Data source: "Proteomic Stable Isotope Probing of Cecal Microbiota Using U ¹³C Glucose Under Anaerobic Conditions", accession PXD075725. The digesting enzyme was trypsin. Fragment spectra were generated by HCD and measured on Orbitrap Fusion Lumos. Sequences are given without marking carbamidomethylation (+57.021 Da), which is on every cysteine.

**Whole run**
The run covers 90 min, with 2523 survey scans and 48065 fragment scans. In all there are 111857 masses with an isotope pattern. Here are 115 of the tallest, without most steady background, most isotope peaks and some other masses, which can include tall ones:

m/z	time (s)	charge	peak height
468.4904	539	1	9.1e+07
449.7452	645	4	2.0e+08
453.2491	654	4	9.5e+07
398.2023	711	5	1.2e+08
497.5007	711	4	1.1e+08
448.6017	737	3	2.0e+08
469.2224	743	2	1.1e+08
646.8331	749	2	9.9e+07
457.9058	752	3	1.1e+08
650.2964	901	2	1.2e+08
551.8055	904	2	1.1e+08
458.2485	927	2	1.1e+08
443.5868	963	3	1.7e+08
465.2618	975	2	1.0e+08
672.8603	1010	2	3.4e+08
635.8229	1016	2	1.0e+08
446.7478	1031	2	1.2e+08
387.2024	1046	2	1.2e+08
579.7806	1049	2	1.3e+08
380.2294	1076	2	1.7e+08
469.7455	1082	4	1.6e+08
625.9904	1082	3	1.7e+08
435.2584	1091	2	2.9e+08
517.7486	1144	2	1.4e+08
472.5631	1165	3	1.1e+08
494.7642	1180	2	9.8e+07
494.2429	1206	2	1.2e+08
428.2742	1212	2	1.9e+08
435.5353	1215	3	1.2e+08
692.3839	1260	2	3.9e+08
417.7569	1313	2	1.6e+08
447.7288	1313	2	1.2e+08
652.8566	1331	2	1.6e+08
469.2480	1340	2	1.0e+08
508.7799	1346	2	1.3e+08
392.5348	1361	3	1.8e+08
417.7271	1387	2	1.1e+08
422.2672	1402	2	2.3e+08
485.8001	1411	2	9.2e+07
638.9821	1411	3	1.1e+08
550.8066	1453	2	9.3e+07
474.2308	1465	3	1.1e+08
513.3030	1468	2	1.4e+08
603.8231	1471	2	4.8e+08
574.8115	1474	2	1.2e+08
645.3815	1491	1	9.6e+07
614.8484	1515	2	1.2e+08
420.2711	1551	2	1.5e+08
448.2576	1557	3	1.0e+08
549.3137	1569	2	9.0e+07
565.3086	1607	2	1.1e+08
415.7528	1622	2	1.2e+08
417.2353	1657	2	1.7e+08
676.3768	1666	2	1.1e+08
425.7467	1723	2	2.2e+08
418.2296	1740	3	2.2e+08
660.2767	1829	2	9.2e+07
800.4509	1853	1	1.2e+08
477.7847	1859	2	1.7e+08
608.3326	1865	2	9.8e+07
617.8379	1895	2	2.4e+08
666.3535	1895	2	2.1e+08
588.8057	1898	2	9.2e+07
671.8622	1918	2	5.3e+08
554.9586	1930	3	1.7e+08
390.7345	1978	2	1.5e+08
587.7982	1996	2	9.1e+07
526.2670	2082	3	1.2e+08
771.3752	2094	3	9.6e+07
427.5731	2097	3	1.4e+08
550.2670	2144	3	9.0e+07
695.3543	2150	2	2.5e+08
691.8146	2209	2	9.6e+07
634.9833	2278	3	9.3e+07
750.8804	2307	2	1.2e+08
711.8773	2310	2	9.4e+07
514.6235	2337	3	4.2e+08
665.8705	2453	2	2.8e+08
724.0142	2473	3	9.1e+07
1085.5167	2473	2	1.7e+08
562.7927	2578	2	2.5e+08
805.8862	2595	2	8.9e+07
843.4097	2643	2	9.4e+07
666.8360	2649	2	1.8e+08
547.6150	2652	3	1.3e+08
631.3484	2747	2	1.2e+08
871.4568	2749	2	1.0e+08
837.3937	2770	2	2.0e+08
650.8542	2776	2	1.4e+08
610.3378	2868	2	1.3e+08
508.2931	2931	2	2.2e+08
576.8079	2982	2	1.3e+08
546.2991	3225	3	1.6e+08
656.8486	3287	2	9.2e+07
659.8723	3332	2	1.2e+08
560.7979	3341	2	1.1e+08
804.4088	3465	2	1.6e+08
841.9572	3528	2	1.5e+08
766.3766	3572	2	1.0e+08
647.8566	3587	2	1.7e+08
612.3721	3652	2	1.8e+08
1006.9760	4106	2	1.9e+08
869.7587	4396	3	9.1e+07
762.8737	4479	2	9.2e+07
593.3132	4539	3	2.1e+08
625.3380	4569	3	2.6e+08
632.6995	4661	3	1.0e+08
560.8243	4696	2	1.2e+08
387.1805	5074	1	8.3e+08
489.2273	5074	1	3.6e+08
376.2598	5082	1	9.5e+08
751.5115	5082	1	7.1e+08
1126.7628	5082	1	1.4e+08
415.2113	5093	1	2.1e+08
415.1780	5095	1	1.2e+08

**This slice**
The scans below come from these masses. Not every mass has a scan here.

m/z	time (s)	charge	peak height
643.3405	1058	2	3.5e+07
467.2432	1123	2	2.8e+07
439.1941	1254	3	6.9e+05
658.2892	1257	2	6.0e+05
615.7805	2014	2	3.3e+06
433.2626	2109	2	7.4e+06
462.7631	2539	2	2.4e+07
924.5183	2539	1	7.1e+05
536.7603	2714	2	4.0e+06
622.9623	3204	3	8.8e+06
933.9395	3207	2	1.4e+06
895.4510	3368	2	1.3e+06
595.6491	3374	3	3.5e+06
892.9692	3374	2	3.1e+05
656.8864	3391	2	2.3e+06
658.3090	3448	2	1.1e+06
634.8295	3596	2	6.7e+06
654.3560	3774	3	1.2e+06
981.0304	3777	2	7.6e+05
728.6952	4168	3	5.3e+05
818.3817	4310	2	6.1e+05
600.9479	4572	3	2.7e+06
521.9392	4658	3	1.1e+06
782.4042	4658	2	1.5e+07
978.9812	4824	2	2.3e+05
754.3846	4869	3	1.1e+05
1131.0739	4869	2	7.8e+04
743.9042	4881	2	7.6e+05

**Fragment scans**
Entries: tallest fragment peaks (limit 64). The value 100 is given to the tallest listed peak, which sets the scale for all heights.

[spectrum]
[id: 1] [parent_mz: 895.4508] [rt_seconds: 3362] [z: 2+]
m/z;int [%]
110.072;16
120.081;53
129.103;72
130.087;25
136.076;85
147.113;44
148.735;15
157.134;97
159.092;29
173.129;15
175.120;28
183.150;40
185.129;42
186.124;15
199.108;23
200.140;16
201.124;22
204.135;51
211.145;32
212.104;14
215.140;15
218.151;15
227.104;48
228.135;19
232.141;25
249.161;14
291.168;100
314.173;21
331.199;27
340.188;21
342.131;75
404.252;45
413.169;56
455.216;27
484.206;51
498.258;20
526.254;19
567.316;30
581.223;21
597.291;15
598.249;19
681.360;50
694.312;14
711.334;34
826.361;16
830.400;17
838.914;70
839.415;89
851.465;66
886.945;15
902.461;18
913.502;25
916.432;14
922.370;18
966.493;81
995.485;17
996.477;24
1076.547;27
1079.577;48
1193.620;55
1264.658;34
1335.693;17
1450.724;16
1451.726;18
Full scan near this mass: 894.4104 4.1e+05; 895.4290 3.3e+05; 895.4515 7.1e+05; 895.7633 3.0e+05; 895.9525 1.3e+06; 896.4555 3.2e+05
Candidate: IPEDAANLDGINYLSGK
Match confidence: 0.99
Could also be: none in contention
Peak identities: y1 = 147.113, y2 = 204.135, y3 = 291.168, y4 = 404.252, y5 = 567.316, y6 = 681.360, y8 = 851.465, y9 = 966.493, y10 = 1079.577, y11 = 1193.620, y12 = 1264.658, y13 = 1335.693, y14 = 1450.724, y16(2+) = 838.914, b2 = 211.145, b3 = 340.188, b4 = 455.216, b5 = 526.254, b6 = 597.291, b7 = 711.334, b10 = 996.477, y1-H2O = 129.103, y1-NH3 = 130.087, y2-H2O = 186.124, y16-NH3(2+) = 830.400, b7-NH3 = 694.312, a2 = 183.150, a5 = 498.258, precursor-NH3(2+) = 886.945, int. LS-CO = 173.129, int. PE-CO = 199.108, int. NL-CO = 200.140, int. LS = 201.124, int. PE = 227.104, int. NL = 228.135, int. PED = 342.131, int. PEDA = 413.169, int. PEDAA = 484.206, int. PEDAAN = 598.249, imm Y = 136.076, y16(2+)+i = 839.415, y14+i = 1451.726

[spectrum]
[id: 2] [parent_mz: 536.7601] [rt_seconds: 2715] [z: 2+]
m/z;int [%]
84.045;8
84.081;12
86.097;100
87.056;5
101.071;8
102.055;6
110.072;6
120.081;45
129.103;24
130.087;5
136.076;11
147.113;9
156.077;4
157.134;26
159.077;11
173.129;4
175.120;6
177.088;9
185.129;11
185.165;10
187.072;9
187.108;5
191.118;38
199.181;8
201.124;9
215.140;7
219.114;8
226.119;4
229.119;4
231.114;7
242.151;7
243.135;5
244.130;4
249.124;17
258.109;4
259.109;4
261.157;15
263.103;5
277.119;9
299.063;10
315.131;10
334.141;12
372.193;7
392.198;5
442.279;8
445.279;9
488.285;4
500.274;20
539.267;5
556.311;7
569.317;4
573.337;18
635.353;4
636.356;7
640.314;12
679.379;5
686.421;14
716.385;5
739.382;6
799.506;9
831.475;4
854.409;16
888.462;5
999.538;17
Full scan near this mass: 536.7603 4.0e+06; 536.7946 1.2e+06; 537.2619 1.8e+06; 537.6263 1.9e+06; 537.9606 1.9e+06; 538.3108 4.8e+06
Candidate: AFDVTFMNK
Match confidence: 0.99
Could also be: none in contention
Peak identities: y1 = 147.113, y2 = 261.157, y3 = 392.198, y4 = 539.267, y5 = 640.314, y6 = 739.382, y7 = 854.409, b2 = 219.114, b3 = 334.141, y1-H2O = 129.103, y1-NH3 = 130.087, y2-NH3 = 244.130, a2 = 191.118, imm K-NH3 = 84.081, imm N = 87.056, imm F = 120.081

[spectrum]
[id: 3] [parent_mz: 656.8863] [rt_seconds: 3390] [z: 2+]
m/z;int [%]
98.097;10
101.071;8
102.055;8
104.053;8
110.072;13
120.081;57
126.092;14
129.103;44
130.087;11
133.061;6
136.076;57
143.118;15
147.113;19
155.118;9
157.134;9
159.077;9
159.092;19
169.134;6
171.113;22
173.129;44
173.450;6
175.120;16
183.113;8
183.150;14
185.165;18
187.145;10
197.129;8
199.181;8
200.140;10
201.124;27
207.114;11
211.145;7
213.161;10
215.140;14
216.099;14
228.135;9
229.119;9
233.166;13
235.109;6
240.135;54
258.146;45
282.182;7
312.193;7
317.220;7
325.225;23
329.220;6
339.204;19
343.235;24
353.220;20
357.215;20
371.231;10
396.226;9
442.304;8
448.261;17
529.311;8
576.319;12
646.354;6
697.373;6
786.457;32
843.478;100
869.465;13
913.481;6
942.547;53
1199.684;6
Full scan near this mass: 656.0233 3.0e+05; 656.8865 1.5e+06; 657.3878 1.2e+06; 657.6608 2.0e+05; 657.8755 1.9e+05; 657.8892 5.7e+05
Candidate: IGSIVGPIQMGLK
Match confidence: 0.99
Could also be: none in contention
Peak identities: y1 = 147.113, y3 = 317.220, y4 = 448.261, y5 = 576.319, y7 = 786.457, y8 = 843.478, y9 = 942.547, y12 = 1199.684, b2 = 171.113, b3 = 258.146, b4 = 371.231, y1-H2O = 129.103, y1-NH3 = 130.087, b3-H2O = 240.135, b4-H2O = 353.220, a2 = 143.118, a4 = 343.235, int. PIQ = 339.204, int. GSIV = 357.215, int. GPIQ = 396.226, imm Q = 101.071, imm M = 104.053

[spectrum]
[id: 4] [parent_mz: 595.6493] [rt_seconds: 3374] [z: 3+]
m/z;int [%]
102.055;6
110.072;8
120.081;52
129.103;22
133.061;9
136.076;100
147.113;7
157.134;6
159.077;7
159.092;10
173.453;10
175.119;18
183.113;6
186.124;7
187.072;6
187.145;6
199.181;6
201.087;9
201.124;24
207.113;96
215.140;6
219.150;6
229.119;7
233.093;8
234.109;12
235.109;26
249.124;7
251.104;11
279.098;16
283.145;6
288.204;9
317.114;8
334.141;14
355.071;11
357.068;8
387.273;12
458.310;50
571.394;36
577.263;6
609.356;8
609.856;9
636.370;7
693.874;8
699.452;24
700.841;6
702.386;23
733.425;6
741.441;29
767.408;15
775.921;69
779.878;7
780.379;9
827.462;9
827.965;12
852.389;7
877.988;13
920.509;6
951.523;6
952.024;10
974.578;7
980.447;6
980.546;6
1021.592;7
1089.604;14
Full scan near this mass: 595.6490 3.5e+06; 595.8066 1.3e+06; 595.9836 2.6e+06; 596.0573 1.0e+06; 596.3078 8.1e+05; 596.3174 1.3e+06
Candidate: AYFGEKDFQQIAVIR
Match confidence: 0.99
Could also be: none in contention
Peak identities: y1 = 175.119, y2 = 288.204, y3 = 387.273, y4 = 458.310, y5 = 571.394, y6 = 699.452, y8 = 974.578, y9 = 1089.604, y10(2+) = 609.356, y12(2+) = 702.386, y13(2+) = 775.921, b2 = 235.109, y12-NH3(2+) = 693.874, y13-NH3(2+) = 767.408, a2 = 207.113, int. GE-CO = 159.077, int. GE = 187.072, int. FGE = 334.141, imm E = 102.055, imm F = 120.081, imm Y = 136.076, y10(2+)+i = 609.856

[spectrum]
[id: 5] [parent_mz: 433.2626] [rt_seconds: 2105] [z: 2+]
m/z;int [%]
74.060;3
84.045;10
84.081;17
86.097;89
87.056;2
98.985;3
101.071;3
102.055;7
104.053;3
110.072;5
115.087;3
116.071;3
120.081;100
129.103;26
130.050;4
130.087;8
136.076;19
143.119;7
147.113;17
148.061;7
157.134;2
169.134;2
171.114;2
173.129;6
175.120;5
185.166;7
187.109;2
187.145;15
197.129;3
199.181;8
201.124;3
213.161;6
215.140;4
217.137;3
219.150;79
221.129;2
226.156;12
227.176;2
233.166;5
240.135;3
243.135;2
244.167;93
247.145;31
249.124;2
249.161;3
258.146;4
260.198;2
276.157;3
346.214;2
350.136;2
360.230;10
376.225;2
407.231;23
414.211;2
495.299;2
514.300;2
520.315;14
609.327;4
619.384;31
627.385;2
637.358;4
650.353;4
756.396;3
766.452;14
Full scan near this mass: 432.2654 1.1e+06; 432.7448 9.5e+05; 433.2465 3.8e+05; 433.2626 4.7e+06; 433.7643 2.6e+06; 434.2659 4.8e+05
Candidate: VFVLYPK
Match confidence: 0.99
Could also be: none in contention
Peak identities: y1 = 147.113, y2 = 244.167, y3 = 407.231, y4 = 520.315, y5 = 619.384, y6 = 766.452, b2 = 247.145, b3 = 346.214, y1-H2O = 129.103, y1-NH3 = 130.087, y2-H2O = 226.156, a2 = 219.150, int. VL-CO = 185.166, int. VL = 213.161, int. FVL = 360.230, int. VLY = 376.225, imm K-NH3 = 84.081, imm L/I = 86.097, imm F = 120.081, imm Y = 136.076

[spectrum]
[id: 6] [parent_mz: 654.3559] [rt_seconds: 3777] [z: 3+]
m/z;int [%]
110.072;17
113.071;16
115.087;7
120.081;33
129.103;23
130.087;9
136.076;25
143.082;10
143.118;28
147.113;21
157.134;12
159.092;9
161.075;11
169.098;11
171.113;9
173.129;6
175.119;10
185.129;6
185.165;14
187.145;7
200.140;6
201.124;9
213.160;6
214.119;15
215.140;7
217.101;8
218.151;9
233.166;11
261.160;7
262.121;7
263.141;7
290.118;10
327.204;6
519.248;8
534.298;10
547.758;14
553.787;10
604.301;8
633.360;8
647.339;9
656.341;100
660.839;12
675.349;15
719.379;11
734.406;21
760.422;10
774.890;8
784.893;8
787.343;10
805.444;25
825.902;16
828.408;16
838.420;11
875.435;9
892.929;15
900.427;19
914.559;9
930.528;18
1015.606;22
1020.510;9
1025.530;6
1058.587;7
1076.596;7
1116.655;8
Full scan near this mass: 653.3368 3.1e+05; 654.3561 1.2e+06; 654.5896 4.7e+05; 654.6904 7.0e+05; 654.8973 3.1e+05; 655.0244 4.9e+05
Candidate: AAALTESQLGTLATSLQSAK
Match confidence: 0.90
Could also be: none in contention
Peak identities: y1 = 147.113, y2 = 218.151, y6 = 633.360, y7 = 734.406, y8 = 805.444, y11 = 1076.596, b2 = 143.082, b3 = 214.119, b4 = 327.204, y1-H2O = 129.103, y1-NH3 = 130.087, y2-H2O = 200.140, y2-NH3 = 201.124, y11-H2O = 1058.587, b11-H2O = 1025.530, a2 = 115.087

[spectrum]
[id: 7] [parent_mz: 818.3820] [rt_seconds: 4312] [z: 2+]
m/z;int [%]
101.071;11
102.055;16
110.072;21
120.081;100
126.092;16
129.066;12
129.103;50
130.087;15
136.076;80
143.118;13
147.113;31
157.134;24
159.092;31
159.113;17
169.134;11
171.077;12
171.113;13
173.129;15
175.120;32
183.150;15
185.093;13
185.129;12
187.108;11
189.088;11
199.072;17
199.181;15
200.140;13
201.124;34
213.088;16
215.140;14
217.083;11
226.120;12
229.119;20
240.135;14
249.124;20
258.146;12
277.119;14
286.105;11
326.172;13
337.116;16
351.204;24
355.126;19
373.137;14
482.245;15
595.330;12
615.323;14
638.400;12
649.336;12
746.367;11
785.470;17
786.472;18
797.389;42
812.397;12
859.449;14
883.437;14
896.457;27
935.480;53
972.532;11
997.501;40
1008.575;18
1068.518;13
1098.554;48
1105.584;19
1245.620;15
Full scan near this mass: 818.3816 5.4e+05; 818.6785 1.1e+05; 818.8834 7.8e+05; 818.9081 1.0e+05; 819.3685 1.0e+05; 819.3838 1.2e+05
Candidate: ESSSFTTVSDLMGFK
Match confidence: 0.99
Could also be: none in contention
Peak identities: y1 = 147.113, y3 = 351.204, y4 = 482.245, y5 = 595.330, y7 = 797.389, y8 = 896.457, y9 = 997.501, y10 = 1098.554, y11 = 1245.620, b2 = 217.083, y1-H2O = 129.103, y1-NH3 = 130.087, b2-H2O = 199.072, b3-H2O = 286.105, b4-H2O = 373.137, a1 = 102.055, a2 = 189.088, imm F = 120.081

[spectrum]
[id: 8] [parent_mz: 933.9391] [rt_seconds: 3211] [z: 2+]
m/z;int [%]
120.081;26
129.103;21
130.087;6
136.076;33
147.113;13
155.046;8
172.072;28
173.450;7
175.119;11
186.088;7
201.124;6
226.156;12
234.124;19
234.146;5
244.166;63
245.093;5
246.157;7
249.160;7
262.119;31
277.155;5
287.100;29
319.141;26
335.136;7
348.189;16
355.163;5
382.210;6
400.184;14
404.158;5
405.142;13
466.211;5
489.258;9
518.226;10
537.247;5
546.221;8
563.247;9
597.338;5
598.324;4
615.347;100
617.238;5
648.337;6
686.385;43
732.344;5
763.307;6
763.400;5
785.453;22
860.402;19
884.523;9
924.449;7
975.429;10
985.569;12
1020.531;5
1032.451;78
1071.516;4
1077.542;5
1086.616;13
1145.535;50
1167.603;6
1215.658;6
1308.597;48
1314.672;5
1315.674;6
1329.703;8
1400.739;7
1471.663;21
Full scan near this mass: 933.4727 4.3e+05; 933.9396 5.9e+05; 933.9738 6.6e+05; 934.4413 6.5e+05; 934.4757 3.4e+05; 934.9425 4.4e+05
Candidate: GNYSMFFEKYEQVPK
Match confidence: 0.99
Could also be: none in contention
Peak identities: y1 = 147.113, y2 = 244.166, y6 = 763.400, y8 = 1020.531, y9 = 1167.603, y10 = 1314.672, b2 = 172.072, b3 = 335.136, y1-H2O = 129.103, y1-NH3 = 130.087, y2-H2O = 226.156, b2-NH3 = 155.046, b4-H2O = 404.158, b4-NH3 = 405.142, imm F = 120.081, imm Y = 136.076, y10+i = 1315.674
Likely also present: NFGFANETTVVAPGINSK (2+, m/z 933.47): y2 = 234.146, b2 = 262.119, b3 = 319.141, y3 = 348.189, b4 = 466.211, b5 = 537.247, y6 = 615.347, y7 = 686.385, y8 = 785.453, y9 = 884.523, y10 = 985.569, y11 = 1086.616, y12 = 1215.658, y13 = 1329.703, y14 = 1400.739

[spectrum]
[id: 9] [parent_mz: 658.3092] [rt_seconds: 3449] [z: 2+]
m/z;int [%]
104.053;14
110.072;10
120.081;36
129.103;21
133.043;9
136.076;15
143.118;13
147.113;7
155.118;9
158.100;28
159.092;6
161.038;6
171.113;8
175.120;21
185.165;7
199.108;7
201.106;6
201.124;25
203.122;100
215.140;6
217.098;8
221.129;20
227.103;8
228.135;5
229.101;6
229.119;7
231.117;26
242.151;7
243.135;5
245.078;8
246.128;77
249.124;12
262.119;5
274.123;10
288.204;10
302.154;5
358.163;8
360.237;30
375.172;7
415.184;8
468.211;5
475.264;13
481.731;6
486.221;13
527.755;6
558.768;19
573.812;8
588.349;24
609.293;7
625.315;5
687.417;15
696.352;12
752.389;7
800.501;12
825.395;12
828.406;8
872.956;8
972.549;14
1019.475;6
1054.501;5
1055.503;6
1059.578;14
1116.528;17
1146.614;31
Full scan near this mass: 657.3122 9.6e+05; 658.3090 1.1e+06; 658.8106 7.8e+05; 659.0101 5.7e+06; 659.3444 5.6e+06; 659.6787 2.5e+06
Candidate: FNPEFWNYAK
Match confidence: 0.90
Could also be: none in contention
Peak identities: y1 = 147.113, y6 = 828.406, y8 = 1054.501, y8(2+) = 527.755, b2 = 262.119, y1-H2O = 129.103, y2-NH3 = 201.124, imm F = 120.081, imm Y = 136.076, imm W = 159.092, y8+i = 1055.503

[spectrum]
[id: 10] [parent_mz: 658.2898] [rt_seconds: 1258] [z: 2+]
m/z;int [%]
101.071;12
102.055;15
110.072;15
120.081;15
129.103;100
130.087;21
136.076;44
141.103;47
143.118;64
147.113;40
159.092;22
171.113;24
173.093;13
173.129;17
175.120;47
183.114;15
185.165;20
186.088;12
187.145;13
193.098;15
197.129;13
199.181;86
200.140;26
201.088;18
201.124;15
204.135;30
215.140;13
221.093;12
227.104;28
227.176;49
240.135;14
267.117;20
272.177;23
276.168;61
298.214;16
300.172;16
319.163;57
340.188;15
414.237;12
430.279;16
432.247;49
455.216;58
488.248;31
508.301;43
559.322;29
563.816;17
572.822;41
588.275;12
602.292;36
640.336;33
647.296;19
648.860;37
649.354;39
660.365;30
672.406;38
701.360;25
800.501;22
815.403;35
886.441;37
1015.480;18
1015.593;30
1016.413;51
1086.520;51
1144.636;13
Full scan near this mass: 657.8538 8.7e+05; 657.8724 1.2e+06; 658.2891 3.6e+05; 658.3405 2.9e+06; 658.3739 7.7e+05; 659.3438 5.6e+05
Candidate: IWSENSYCTR
Match confidence: 0.90
Could also be: none in contention
Peak identities: y1 = 175.120, y2 = 276.168, y8 = 1016.413, b2 = 300.172, a2 = 272.177, imm E = 102.055, imm Y = 136.076, imm W = 159.092
Likely also present: GLEGGTKIEIAAR (2+, m/z 657.87): b2 = 171.113, y4 = 430.279, y5 = 559.322, y6 = 672.406, y7 = 800.501, y10 = 1015.593, y11 = 1144.636

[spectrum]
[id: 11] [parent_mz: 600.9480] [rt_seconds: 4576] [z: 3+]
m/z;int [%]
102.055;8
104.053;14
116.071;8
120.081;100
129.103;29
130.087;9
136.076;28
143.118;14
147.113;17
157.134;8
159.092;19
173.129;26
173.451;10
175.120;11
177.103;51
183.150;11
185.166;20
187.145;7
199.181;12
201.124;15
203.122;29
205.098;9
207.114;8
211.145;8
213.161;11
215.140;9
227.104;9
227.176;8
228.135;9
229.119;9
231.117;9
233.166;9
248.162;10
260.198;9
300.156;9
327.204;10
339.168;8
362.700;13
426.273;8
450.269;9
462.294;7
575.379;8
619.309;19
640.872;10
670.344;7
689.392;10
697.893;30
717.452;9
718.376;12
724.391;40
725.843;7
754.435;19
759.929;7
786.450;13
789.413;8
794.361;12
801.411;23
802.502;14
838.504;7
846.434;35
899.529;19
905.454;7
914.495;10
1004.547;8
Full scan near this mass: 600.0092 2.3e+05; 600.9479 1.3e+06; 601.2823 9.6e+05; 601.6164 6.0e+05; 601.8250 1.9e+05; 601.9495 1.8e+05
Candidate: GFFSMADMLSEVTHTK
Match confidence: 0.90
Could also be: none in contention
Peak identities: y1 = 147.113, y2 = 248.162, y7 = 801.411, y8 = 914.495, b2 = 205.098, y1-H2O = 129.103, y1-NH3 = 130.087, y2-NH3(2+) = 116.071, a2 = 177.103, imm E = 102.055, imm M = 104.053, imm F = 120.081

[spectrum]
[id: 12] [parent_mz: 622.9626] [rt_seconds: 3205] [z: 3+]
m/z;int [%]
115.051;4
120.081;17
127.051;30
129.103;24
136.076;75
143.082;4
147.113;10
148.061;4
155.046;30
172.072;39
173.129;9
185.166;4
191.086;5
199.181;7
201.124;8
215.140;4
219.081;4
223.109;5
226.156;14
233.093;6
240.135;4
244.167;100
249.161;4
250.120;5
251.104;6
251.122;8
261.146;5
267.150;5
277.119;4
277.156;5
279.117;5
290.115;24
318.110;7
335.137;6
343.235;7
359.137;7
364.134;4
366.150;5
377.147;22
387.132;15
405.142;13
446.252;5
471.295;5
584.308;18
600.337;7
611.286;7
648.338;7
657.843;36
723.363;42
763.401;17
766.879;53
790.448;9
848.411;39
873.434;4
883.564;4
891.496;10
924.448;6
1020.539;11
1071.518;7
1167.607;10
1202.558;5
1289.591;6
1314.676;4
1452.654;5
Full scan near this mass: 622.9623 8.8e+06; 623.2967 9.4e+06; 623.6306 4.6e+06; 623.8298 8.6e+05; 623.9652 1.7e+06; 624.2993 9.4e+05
Same neutral mass as scan 8, at another charge and at about the same time. The peaks in common include scan 8's b2, b3, y1, y2, y6, y8, y9 and y10.
Candidate: GNYSMFFEKYEQVPK
Match confidence: 0.99
Could also be: none in contention
Peak identities: y1 = 147.113, y2 = 244.167, y3 = 343.235, y4 = 471.295, y5 = 600.337, y6 = 763.401, y7 = 891.496, y7(2+) = 446.252, y8 = 1020.539, y9 = 1167.607, y9(2+) = 584.308, y10 = 1314.676, y10(2+) = 657.843, y11(2+) = 723.363, y12(2+) = 766.879, y13(2+) = 848.411, b2 = 172.072, b3 = 335.137, y1-H2O = 129.103, y2-H2O = 226.156, b2-NH3 = 155.046, b3-NH3 = 318.110, b4-NH3 = 405.142, int. SM-CO = 191.086, int. SM = 219.081, int. YS-CO = 223.109, int. YS-H2O = 233.093, int. YS = 251.104, int. MF-CO = 251.122, int. FE = 277.119, int. MF = 279.117, int. SMF = 366.150, imm F = 120.081, imm Y = 136.076

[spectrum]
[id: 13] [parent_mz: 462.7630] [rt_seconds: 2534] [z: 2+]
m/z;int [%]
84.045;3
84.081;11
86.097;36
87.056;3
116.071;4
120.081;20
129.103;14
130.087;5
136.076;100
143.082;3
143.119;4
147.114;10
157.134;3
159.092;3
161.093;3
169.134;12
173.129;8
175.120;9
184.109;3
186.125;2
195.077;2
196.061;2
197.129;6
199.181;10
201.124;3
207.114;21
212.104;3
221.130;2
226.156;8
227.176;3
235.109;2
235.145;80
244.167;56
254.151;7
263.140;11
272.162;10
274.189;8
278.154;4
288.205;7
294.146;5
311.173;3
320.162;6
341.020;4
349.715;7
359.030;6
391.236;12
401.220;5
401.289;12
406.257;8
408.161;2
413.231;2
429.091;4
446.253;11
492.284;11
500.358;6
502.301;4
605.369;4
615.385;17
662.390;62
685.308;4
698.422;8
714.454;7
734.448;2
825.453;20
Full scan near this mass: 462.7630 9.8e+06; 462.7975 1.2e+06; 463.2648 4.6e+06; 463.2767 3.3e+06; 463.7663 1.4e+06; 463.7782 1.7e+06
Candidate: VYGITFPK
Match confidence: 0.99
Could also be: none in contention
Peak identities: y1 = 147.114, y2 = 244.167, y3 = 391.236, y4 = 492.284, y5 = 605.369, y6 = 662.390, y7 = 825.453, y7(2+) = 413.231, b2 = 263.140, b3 = 320.162, y1-H2O = 129.103, y1-NH3 = 130.087, y2-H2O = 226.156, a2 = 235.145, int. GIT-H2O = 254.151, int. GIT = 272.162, imm K-NH3 = 84.081, imm L/I = 86.097, imm F = 120.081, imm Y = 136.076

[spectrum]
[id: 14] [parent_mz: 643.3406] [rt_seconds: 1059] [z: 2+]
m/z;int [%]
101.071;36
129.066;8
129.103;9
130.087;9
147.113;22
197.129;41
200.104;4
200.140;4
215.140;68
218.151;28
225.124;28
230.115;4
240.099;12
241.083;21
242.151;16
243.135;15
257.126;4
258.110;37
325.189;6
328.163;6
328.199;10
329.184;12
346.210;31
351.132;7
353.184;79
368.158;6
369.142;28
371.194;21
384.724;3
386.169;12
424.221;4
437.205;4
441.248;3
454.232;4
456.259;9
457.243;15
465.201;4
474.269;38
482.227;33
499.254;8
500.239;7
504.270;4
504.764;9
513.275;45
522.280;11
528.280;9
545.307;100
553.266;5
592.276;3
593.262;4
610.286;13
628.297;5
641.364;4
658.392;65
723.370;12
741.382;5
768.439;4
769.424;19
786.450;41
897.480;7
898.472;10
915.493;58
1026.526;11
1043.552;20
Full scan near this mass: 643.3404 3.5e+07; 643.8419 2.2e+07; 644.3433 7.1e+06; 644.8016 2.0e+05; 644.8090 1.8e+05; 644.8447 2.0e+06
Candidate: ELQEQLAQQAK
Match confidence: 0.99
Could also be: none in contention
Peak identities: y1 = 147.113, y2 = 218.151, y3 = 346.210, y4 = 474.269, y5 = 545.307, y6 = 658.392, y7 = 786.450, y8 = 915.493, y9 = 1043.552, y9(2+) = 522.280, b2 = 243.135, b3 = 371.194, b4 = 500.239, b5 = 628.297, b6 = 741.382, y1-H2O = 129.103, y1-NH3 = 130.087, y2-H2O = 200.140, y3-H2O = 328.199, y3-NH3 = 329.184, y4-H2O = 456.259, y4-NH3 = 457.243, y5-NH3 = 528.280, y6-NH3 = 641.364, y7-NH3 = 769.424, y8-H2O = 897.480, y8-NH3 = 898.472, y9-NH3 = 1026.526, y9-H2O(2+) = 513.275, b2-H2O = 225.124, b3-H2O = 353.184, b4-H2O = 482.227, b5-H2O = 610.286, b6-H2O = 723.370, a2 = 215.140, int. AQ = 200.104, int. QE-CO = 230.115, int. QE-H2O = 240.099, int. LQ = 242.151, int. QQ = 257.126, int. QE = 258.110, int. AQQ = 328.163, int. QEQ-H2O = 368.158, int. QEQ = 386.169, int. QLAQ = 441.248, int. LQEQ = 499.254, imm Q = 101.071

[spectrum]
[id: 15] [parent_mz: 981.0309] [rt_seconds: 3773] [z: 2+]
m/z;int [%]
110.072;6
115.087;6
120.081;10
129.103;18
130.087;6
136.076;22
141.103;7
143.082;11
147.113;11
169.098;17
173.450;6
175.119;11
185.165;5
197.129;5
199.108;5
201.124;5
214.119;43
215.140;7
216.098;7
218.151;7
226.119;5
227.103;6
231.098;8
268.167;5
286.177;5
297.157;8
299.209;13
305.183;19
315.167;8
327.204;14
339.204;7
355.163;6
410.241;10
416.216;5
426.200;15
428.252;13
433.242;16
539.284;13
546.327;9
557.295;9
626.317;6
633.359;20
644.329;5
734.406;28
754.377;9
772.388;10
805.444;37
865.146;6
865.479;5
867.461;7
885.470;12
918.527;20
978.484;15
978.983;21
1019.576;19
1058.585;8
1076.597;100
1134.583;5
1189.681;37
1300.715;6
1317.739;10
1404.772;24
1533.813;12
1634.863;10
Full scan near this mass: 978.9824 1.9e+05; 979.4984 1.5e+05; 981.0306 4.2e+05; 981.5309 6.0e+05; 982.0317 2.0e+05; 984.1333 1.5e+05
Same neutral mass as scan 6, in a different charge state and at about the same time. Recurring here: scan 6's b3, b4, y1, y2, y6, y7, y8 and y11.
Candidate: AAALTESQLGTLATSLQSAK
Match confidence: 0.99
Could also be: none in contention
Peak identities: y1 = 147.113, y2 = 218.151, y3 = 305.183, y4 = 433.242, y5 = 546.327, y6 = 633.359, y7 = 734.406, y8 = 805.444, y9 = 918.527, y10 = 1019.576, y11 = 1076.597, y12 = 1189.681, y13 = 1317.739, y14 = 1404.772, y15 = 1533.813, y16 = 1634.863, b2 = 143.082, b3 = 214.119, b4 = 327.204, b5 = 428.252, b6 = 557.295, b7 = 644.329, b8 = 772.388, b9 = 885.470, y1-H2O = 129.103, y1-NH3 = 130.087, y2-NH3 = 201.124, y4-NH3 = 416.216, y11-H2O = 1058.585, y13-NH3 = 1300.715, y17-H2O(2+) = 865.479, b5-H2O = 410.241, b6-H2O = 539.284, b7-H2O = 626.317, b8-H2O = 754.377, b9-H2O = 867.461, a2 = 115.087, a4 = 299.209, int. LT-H2O = 197.129, int. LT = 215.140, int. SQ = 216.098, int. TE = 231.098, int. ALT-H2O = 268.167, int. ALT = 286.177

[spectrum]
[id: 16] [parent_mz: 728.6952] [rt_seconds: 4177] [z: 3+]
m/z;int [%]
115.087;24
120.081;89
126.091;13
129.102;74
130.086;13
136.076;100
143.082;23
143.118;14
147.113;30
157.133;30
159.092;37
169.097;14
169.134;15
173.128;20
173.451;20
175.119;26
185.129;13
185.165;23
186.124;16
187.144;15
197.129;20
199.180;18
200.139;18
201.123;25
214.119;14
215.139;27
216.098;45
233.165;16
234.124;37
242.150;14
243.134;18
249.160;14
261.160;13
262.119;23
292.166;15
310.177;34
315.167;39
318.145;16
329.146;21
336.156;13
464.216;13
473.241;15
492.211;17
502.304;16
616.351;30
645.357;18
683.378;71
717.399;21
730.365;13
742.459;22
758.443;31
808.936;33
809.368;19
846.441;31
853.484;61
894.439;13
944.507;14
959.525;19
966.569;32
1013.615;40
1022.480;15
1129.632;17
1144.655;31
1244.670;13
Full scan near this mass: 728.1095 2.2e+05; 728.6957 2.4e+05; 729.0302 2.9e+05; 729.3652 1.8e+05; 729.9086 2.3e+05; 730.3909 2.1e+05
Candidate: NFMEKEGFLEIETPMLQK
Match confidence: 0.90
Could also be: none in contention
Peak identities: y1 = 147.113, y5 = 616.351, y6 = 717.399, y7 = 846.441, y8 = 959.525, b2 = 262.119, y1-H2O = 129.102, y1-NH3 = 130.086, a2 = 234.124, imm F = 120.081

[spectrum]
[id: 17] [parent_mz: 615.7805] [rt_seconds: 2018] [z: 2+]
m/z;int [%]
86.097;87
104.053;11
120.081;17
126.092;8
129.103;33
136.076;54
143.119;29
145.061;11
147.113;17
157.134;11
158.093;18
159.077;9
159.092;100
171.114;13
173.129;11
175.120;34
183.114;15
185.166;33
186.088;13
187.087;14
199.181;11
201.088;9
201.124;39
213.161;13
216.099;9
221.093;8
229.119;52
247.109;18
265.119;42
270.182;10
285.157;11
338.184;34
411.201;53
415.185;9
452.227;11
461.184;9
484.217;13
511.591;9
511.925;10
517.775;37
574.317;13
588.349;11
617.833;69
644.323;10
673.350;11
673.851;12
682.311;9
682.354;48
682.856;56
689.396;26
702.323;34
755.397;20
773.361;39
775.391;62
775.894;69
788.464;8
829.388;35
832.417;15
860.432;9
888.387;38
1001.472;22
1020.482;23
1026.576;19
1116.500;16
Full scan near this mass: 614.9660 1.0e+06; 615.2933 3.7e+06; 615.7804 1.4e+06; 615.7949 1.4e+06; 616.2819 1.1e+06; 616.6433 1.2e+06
Candidate: SGAWFSYNGNK
Match confidence: 0.99
Could also be: none in contention
Peak identities: y1 = 147.113, y7 = 829.388, b2 = 145.061, b3 = 216.099, y1-H2O = 129.103, imm F = 120.081, imm Y = 136.076, imm W = 159.092

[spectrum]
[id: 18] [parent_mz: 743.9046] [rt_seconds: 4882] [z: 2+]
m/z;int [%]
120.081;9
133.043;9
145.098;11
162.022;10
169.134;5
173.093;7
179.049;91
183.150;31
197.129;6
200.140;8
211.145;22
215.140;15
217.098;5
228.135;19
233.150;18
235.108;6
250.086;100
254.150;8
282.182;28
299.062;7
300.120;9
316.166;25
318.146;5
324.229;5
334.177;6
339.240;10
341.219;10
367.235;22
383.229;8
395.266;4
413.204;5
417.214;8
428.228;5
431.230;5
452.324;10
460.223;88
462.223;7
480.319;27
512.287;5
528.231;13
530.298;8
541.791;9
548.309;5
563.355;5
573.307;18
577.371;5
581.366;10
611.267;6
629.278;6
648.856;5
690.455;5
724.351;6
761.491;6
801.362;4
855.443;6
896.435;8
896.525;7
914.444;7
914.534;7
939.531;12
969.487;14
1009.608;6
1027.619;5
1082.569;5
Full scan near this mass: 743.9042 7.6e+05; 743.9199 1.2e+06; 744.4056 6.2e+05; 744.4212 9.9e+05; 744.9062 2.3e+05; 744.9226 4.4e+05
Candidate: TAPSDIDTILNILT
Match confidence: 0.90
Could also be: none in contention
Peak identities: y2 = 233.150, b2 = 173.093, b8 = 801.362, b9 = 914.444, y2-H2O = 215.140, b9-H2O = 896.435, a2 = 145.098

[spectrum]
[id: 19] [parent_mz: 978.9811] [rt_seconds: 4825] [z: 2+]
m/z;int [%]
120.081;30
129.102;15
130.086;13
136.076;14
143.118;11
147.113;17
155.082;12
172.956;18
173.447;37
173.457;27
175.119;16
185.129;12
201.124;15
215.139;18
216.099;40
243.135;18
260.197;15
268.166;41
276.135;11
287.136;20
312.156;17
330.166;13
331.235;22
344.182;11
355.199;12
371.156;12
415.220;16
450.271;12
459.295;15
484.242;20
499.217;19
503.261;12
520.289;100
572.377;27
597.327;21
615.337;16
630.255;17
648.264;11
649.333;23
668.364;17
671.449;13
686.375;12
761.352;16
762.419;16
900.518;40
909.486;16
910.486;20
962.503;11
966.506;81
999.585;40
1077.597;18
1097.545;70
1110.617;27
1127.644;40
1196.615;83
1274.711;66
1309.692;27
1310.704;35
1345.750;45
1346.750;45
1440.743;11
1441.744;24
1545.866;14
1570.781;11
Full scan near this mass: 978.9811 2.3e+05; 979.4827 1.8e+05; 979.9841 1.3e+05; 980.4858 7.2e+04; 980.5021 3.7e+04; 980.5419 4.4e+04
Candidate: SQATEMIVMGFLEPFTR
Match confidence: 0.99
Could also be: none in contention
Peak identities: y1 = 175.119, y4 = 520.289, y5 = 649.333, y6 = 762.419, y7 = 909.486, y8 = 966.506, y9 = 1097.545, y10 = 1196.615, y11 = 1309.692, y12 = 1440.743, b2 = 216.099, b3 = 287.136, b6 = 648.264, b7 = 761.352, y4-NH3 = 503.261, b4-NH3 = 371.156, b5-H2O = 499.217, b6-H2O = 630.255, imm F = 120.081, y11+i = 1310.704

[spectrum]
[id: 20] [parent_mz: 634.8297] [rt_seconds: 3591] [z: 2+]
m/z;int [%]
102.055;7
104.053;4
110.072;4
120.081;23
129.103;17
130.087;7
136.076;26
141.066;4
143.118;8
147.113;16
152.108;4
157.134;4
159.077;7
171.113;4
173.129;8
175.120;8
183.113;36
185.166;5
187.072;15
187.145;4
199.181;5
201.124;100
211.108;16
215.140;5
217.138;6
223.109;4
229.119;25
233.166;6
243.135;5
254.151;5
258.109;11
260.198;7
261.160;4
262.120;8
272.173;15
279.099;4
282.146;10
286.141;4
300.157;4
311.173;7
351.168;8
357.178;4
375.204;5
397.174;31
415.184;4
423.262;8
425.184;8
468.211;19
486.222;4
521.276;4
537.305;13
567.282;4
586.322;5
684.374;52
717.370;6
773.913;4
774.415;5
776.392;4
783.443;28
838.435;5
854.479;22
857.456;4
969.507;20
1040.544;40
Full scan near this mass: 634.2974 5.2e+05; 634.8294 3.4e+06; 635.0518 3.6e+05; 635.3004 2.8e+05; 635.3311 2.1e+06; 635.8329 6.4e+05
Candidate: EVADAVFNYIK
Match confidence: 0.99
Could also be: none in contention
Peak identities: y1 = 147.113, y2 = 260.198, y3 = 423.262, y4 = 537.305, y5 = 684.374, y6 = 783.443, y7 = 854.479, y8 = 969.507, y9 = 1040.544, b2 = 229.119, b3 = 300.157, b4 = 415.184, b5 = 486.222, y1-H2O = 129.103, y1-NH3 = 130.087, b2-H2O = 211.108, b3-H2O = 282.146, b4-H2O = 397.174, b5-H2O = 468.211, b6-H2O = 567.282, a1 = 102.055, a2 = 201.124, int. VA-CO = 143.118, int. AD-CO = 159.077, int. VA = 171.113, int. AD = 187.072, int. ADA = 258.109, int. FN = 262.120, int. VAD = 286.141, int. VADA = 357.178, int. FNY = 425.184, imm F = 120.081, imm Y = 136.076

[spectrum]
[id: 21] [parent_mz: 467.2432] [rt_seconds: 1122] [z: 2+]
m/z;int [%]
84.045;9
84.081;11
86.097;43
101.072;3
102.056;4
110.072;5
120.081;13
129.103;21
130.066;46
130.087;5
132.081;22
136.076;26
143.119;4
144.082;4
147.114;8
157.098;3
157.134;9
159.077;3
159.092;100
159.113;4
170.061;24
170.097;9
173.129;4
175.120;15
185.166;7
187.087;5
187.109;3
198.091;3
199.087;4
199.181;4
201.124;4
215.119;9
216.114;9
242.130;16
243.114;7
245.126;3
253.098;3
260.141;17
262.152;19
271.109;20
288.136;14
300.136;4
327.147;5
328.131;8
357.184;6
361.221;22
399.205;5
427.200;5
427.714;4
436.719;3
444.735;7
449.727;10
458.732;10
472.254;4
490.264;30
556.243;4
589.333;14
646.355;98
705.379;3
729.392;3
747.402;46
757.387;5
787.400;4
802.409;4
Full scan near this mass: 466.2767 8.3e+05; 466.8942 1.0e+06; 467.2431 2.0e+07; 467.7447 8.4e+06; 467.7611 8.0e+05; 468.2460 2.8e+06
Candidate: WTGVEVSR
Match confidence: 0.99
Could also be: none in contention
Peak identities: y1 = 175.120, y2 = 262.152, y3 = 361.221, y4 = 490.264, y5 = 589.333, y6 = 646.355, y7 = 747.402, b2 = 288.136, y2-NH3 = 245.126, y4-H2O = 472.254, y7-H2O = 729.392, b3-H2O = 327.147, a2 = 260.141, precursor-NH3(2+) = 458.732, int. GV-CO = 129.103, int. GV = 157.098, int. TG = 159.077, int. VS-CO = 159.113, int. VS = 187.109, imm E-H2O = 84.045, imm E = 102.056, imm W = 159.092

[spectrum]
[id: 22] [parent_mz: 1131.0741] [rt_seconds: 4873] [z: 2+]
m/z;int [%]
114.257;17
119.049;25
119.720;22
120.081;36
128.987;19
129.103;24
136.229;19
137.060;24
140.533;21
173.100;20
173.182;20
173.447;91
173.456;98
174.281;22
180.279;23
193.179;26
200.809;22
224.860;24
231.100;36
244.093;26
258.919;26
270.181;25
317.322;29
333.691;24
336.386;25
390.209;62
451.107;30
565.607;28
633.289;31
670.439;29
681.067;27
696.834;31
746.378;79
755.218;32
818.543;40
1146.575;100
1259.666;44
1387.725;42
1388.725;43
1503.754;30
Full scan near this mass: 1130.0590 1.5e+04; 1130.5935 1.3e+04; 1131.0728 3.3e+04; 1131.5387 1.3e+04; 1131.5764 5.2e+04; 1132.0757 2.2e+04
Candidate: ENFELLQQLADTLGAEVGASR
Match confidence: 0.90
Could also be: none in contention
Peak identities: y4 = 390.209, y12 = 1146.575, y13 = 1259.666, y14 = 1387.725, b2 = 244.093, b5 = 633.289, b6 = 746.378, imm F = 120.081, y14+i = 1388.725

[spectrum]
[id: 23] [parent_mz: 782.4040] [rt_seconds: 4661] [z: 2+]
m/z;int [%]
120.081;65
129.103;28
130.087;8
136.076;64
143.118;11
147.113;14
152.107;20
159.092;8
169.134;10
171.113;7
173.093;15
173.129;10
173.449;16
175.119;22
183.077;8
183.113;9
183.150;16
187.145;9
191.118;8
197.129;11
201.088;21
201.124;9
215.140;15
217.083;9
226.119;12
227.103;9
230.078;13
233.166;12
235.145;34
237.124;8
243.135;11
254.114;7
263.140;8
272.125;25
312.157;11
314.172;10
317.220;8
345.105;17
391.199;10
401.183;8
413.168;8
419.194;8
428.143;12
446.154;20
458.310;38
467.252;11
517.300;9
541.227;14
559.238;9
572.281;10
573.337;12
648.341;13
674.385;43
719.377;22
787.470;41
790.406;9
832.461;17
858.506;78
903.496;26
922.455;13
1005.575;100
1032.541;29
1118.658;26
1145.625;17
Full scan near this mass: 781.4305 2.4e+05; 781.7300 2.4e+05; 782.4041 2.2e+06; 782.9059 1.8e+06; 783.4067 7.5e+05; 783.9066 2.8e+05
Candidate: GGDDTLFALTDGILR
Match confidence: 0.99
Could also be: none in contention
Peak identities: y1 = 175.119, y4 = 458.310, y5 = 573.337, y6 = 674.385, y7 = 787.470, y8 = 858.506, y9 = 1005.575, y10 = 1118.658, b3 = 230.078, b4 = 345.105, b5 = 446.154, b6 = 559.238, b5-H2O = 428.143, b6-H2O = 541.227, int. GI-CO = 143.118, int. GI = 171.113, int. TL-CO = 187.145, int. TL-H2O = 197.129, int. TL = 215.140, int. DT = 217.083, imm F = 120.081

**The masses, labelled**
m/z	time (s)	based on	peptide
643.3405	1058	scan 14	ELQEQLAQQAK
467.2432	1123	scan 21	WTGVEVSR
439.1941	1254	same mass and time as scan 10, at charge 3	IWSENSYCTR
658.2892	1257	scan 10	IWSENSYCTR
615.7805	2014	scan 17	SGAWFSYNGNK
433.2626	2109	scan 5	VFVLYPK
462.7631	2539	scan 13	VYGITFPK
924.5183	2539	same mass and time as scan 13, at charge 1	VYGITFPK
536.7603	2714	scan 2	AFDVTFMNK
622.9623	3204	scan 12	GNYSMFFEKYEQVPK
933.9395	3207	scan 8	GNYSMFFEKYEQVPK
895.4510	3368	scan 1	IPEDAANLDGINYLSGK
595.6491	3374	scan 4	AYFGEKDFQQIAVIR
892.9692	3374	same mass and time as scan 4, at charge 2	AYFGEKDFQQIAVIR
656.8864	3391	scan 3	IGSIVGPIQMGLK
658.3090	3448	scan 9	FNPEFWNYAK
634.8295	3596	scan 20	EVADAVFNYIK
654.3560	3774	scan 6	AAALTESQLGTLATSLQSAK
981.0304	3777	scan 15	AAALTESQLGTLATSLQSAK
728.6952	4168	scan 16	NFMEKEGFLEIETPMLQK
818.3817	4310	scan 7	ESSSFTTVSDLMGFK
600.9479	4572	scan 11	GFFSMADMLSEVTHTK
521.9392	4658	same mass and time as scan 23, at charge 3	GGDDTLFALTDGILR
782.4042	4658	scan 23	GGDDTLFALTDGILR
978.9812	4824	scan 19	SQATEMIVMGFLEPFTR
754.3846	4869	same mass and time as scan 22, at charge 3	ENFELLQQLADTLGAEVGASR
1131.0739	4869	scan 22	ENFELLQQLADTLGAEVGASR
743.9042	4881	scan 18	TAPSDIDTILNILT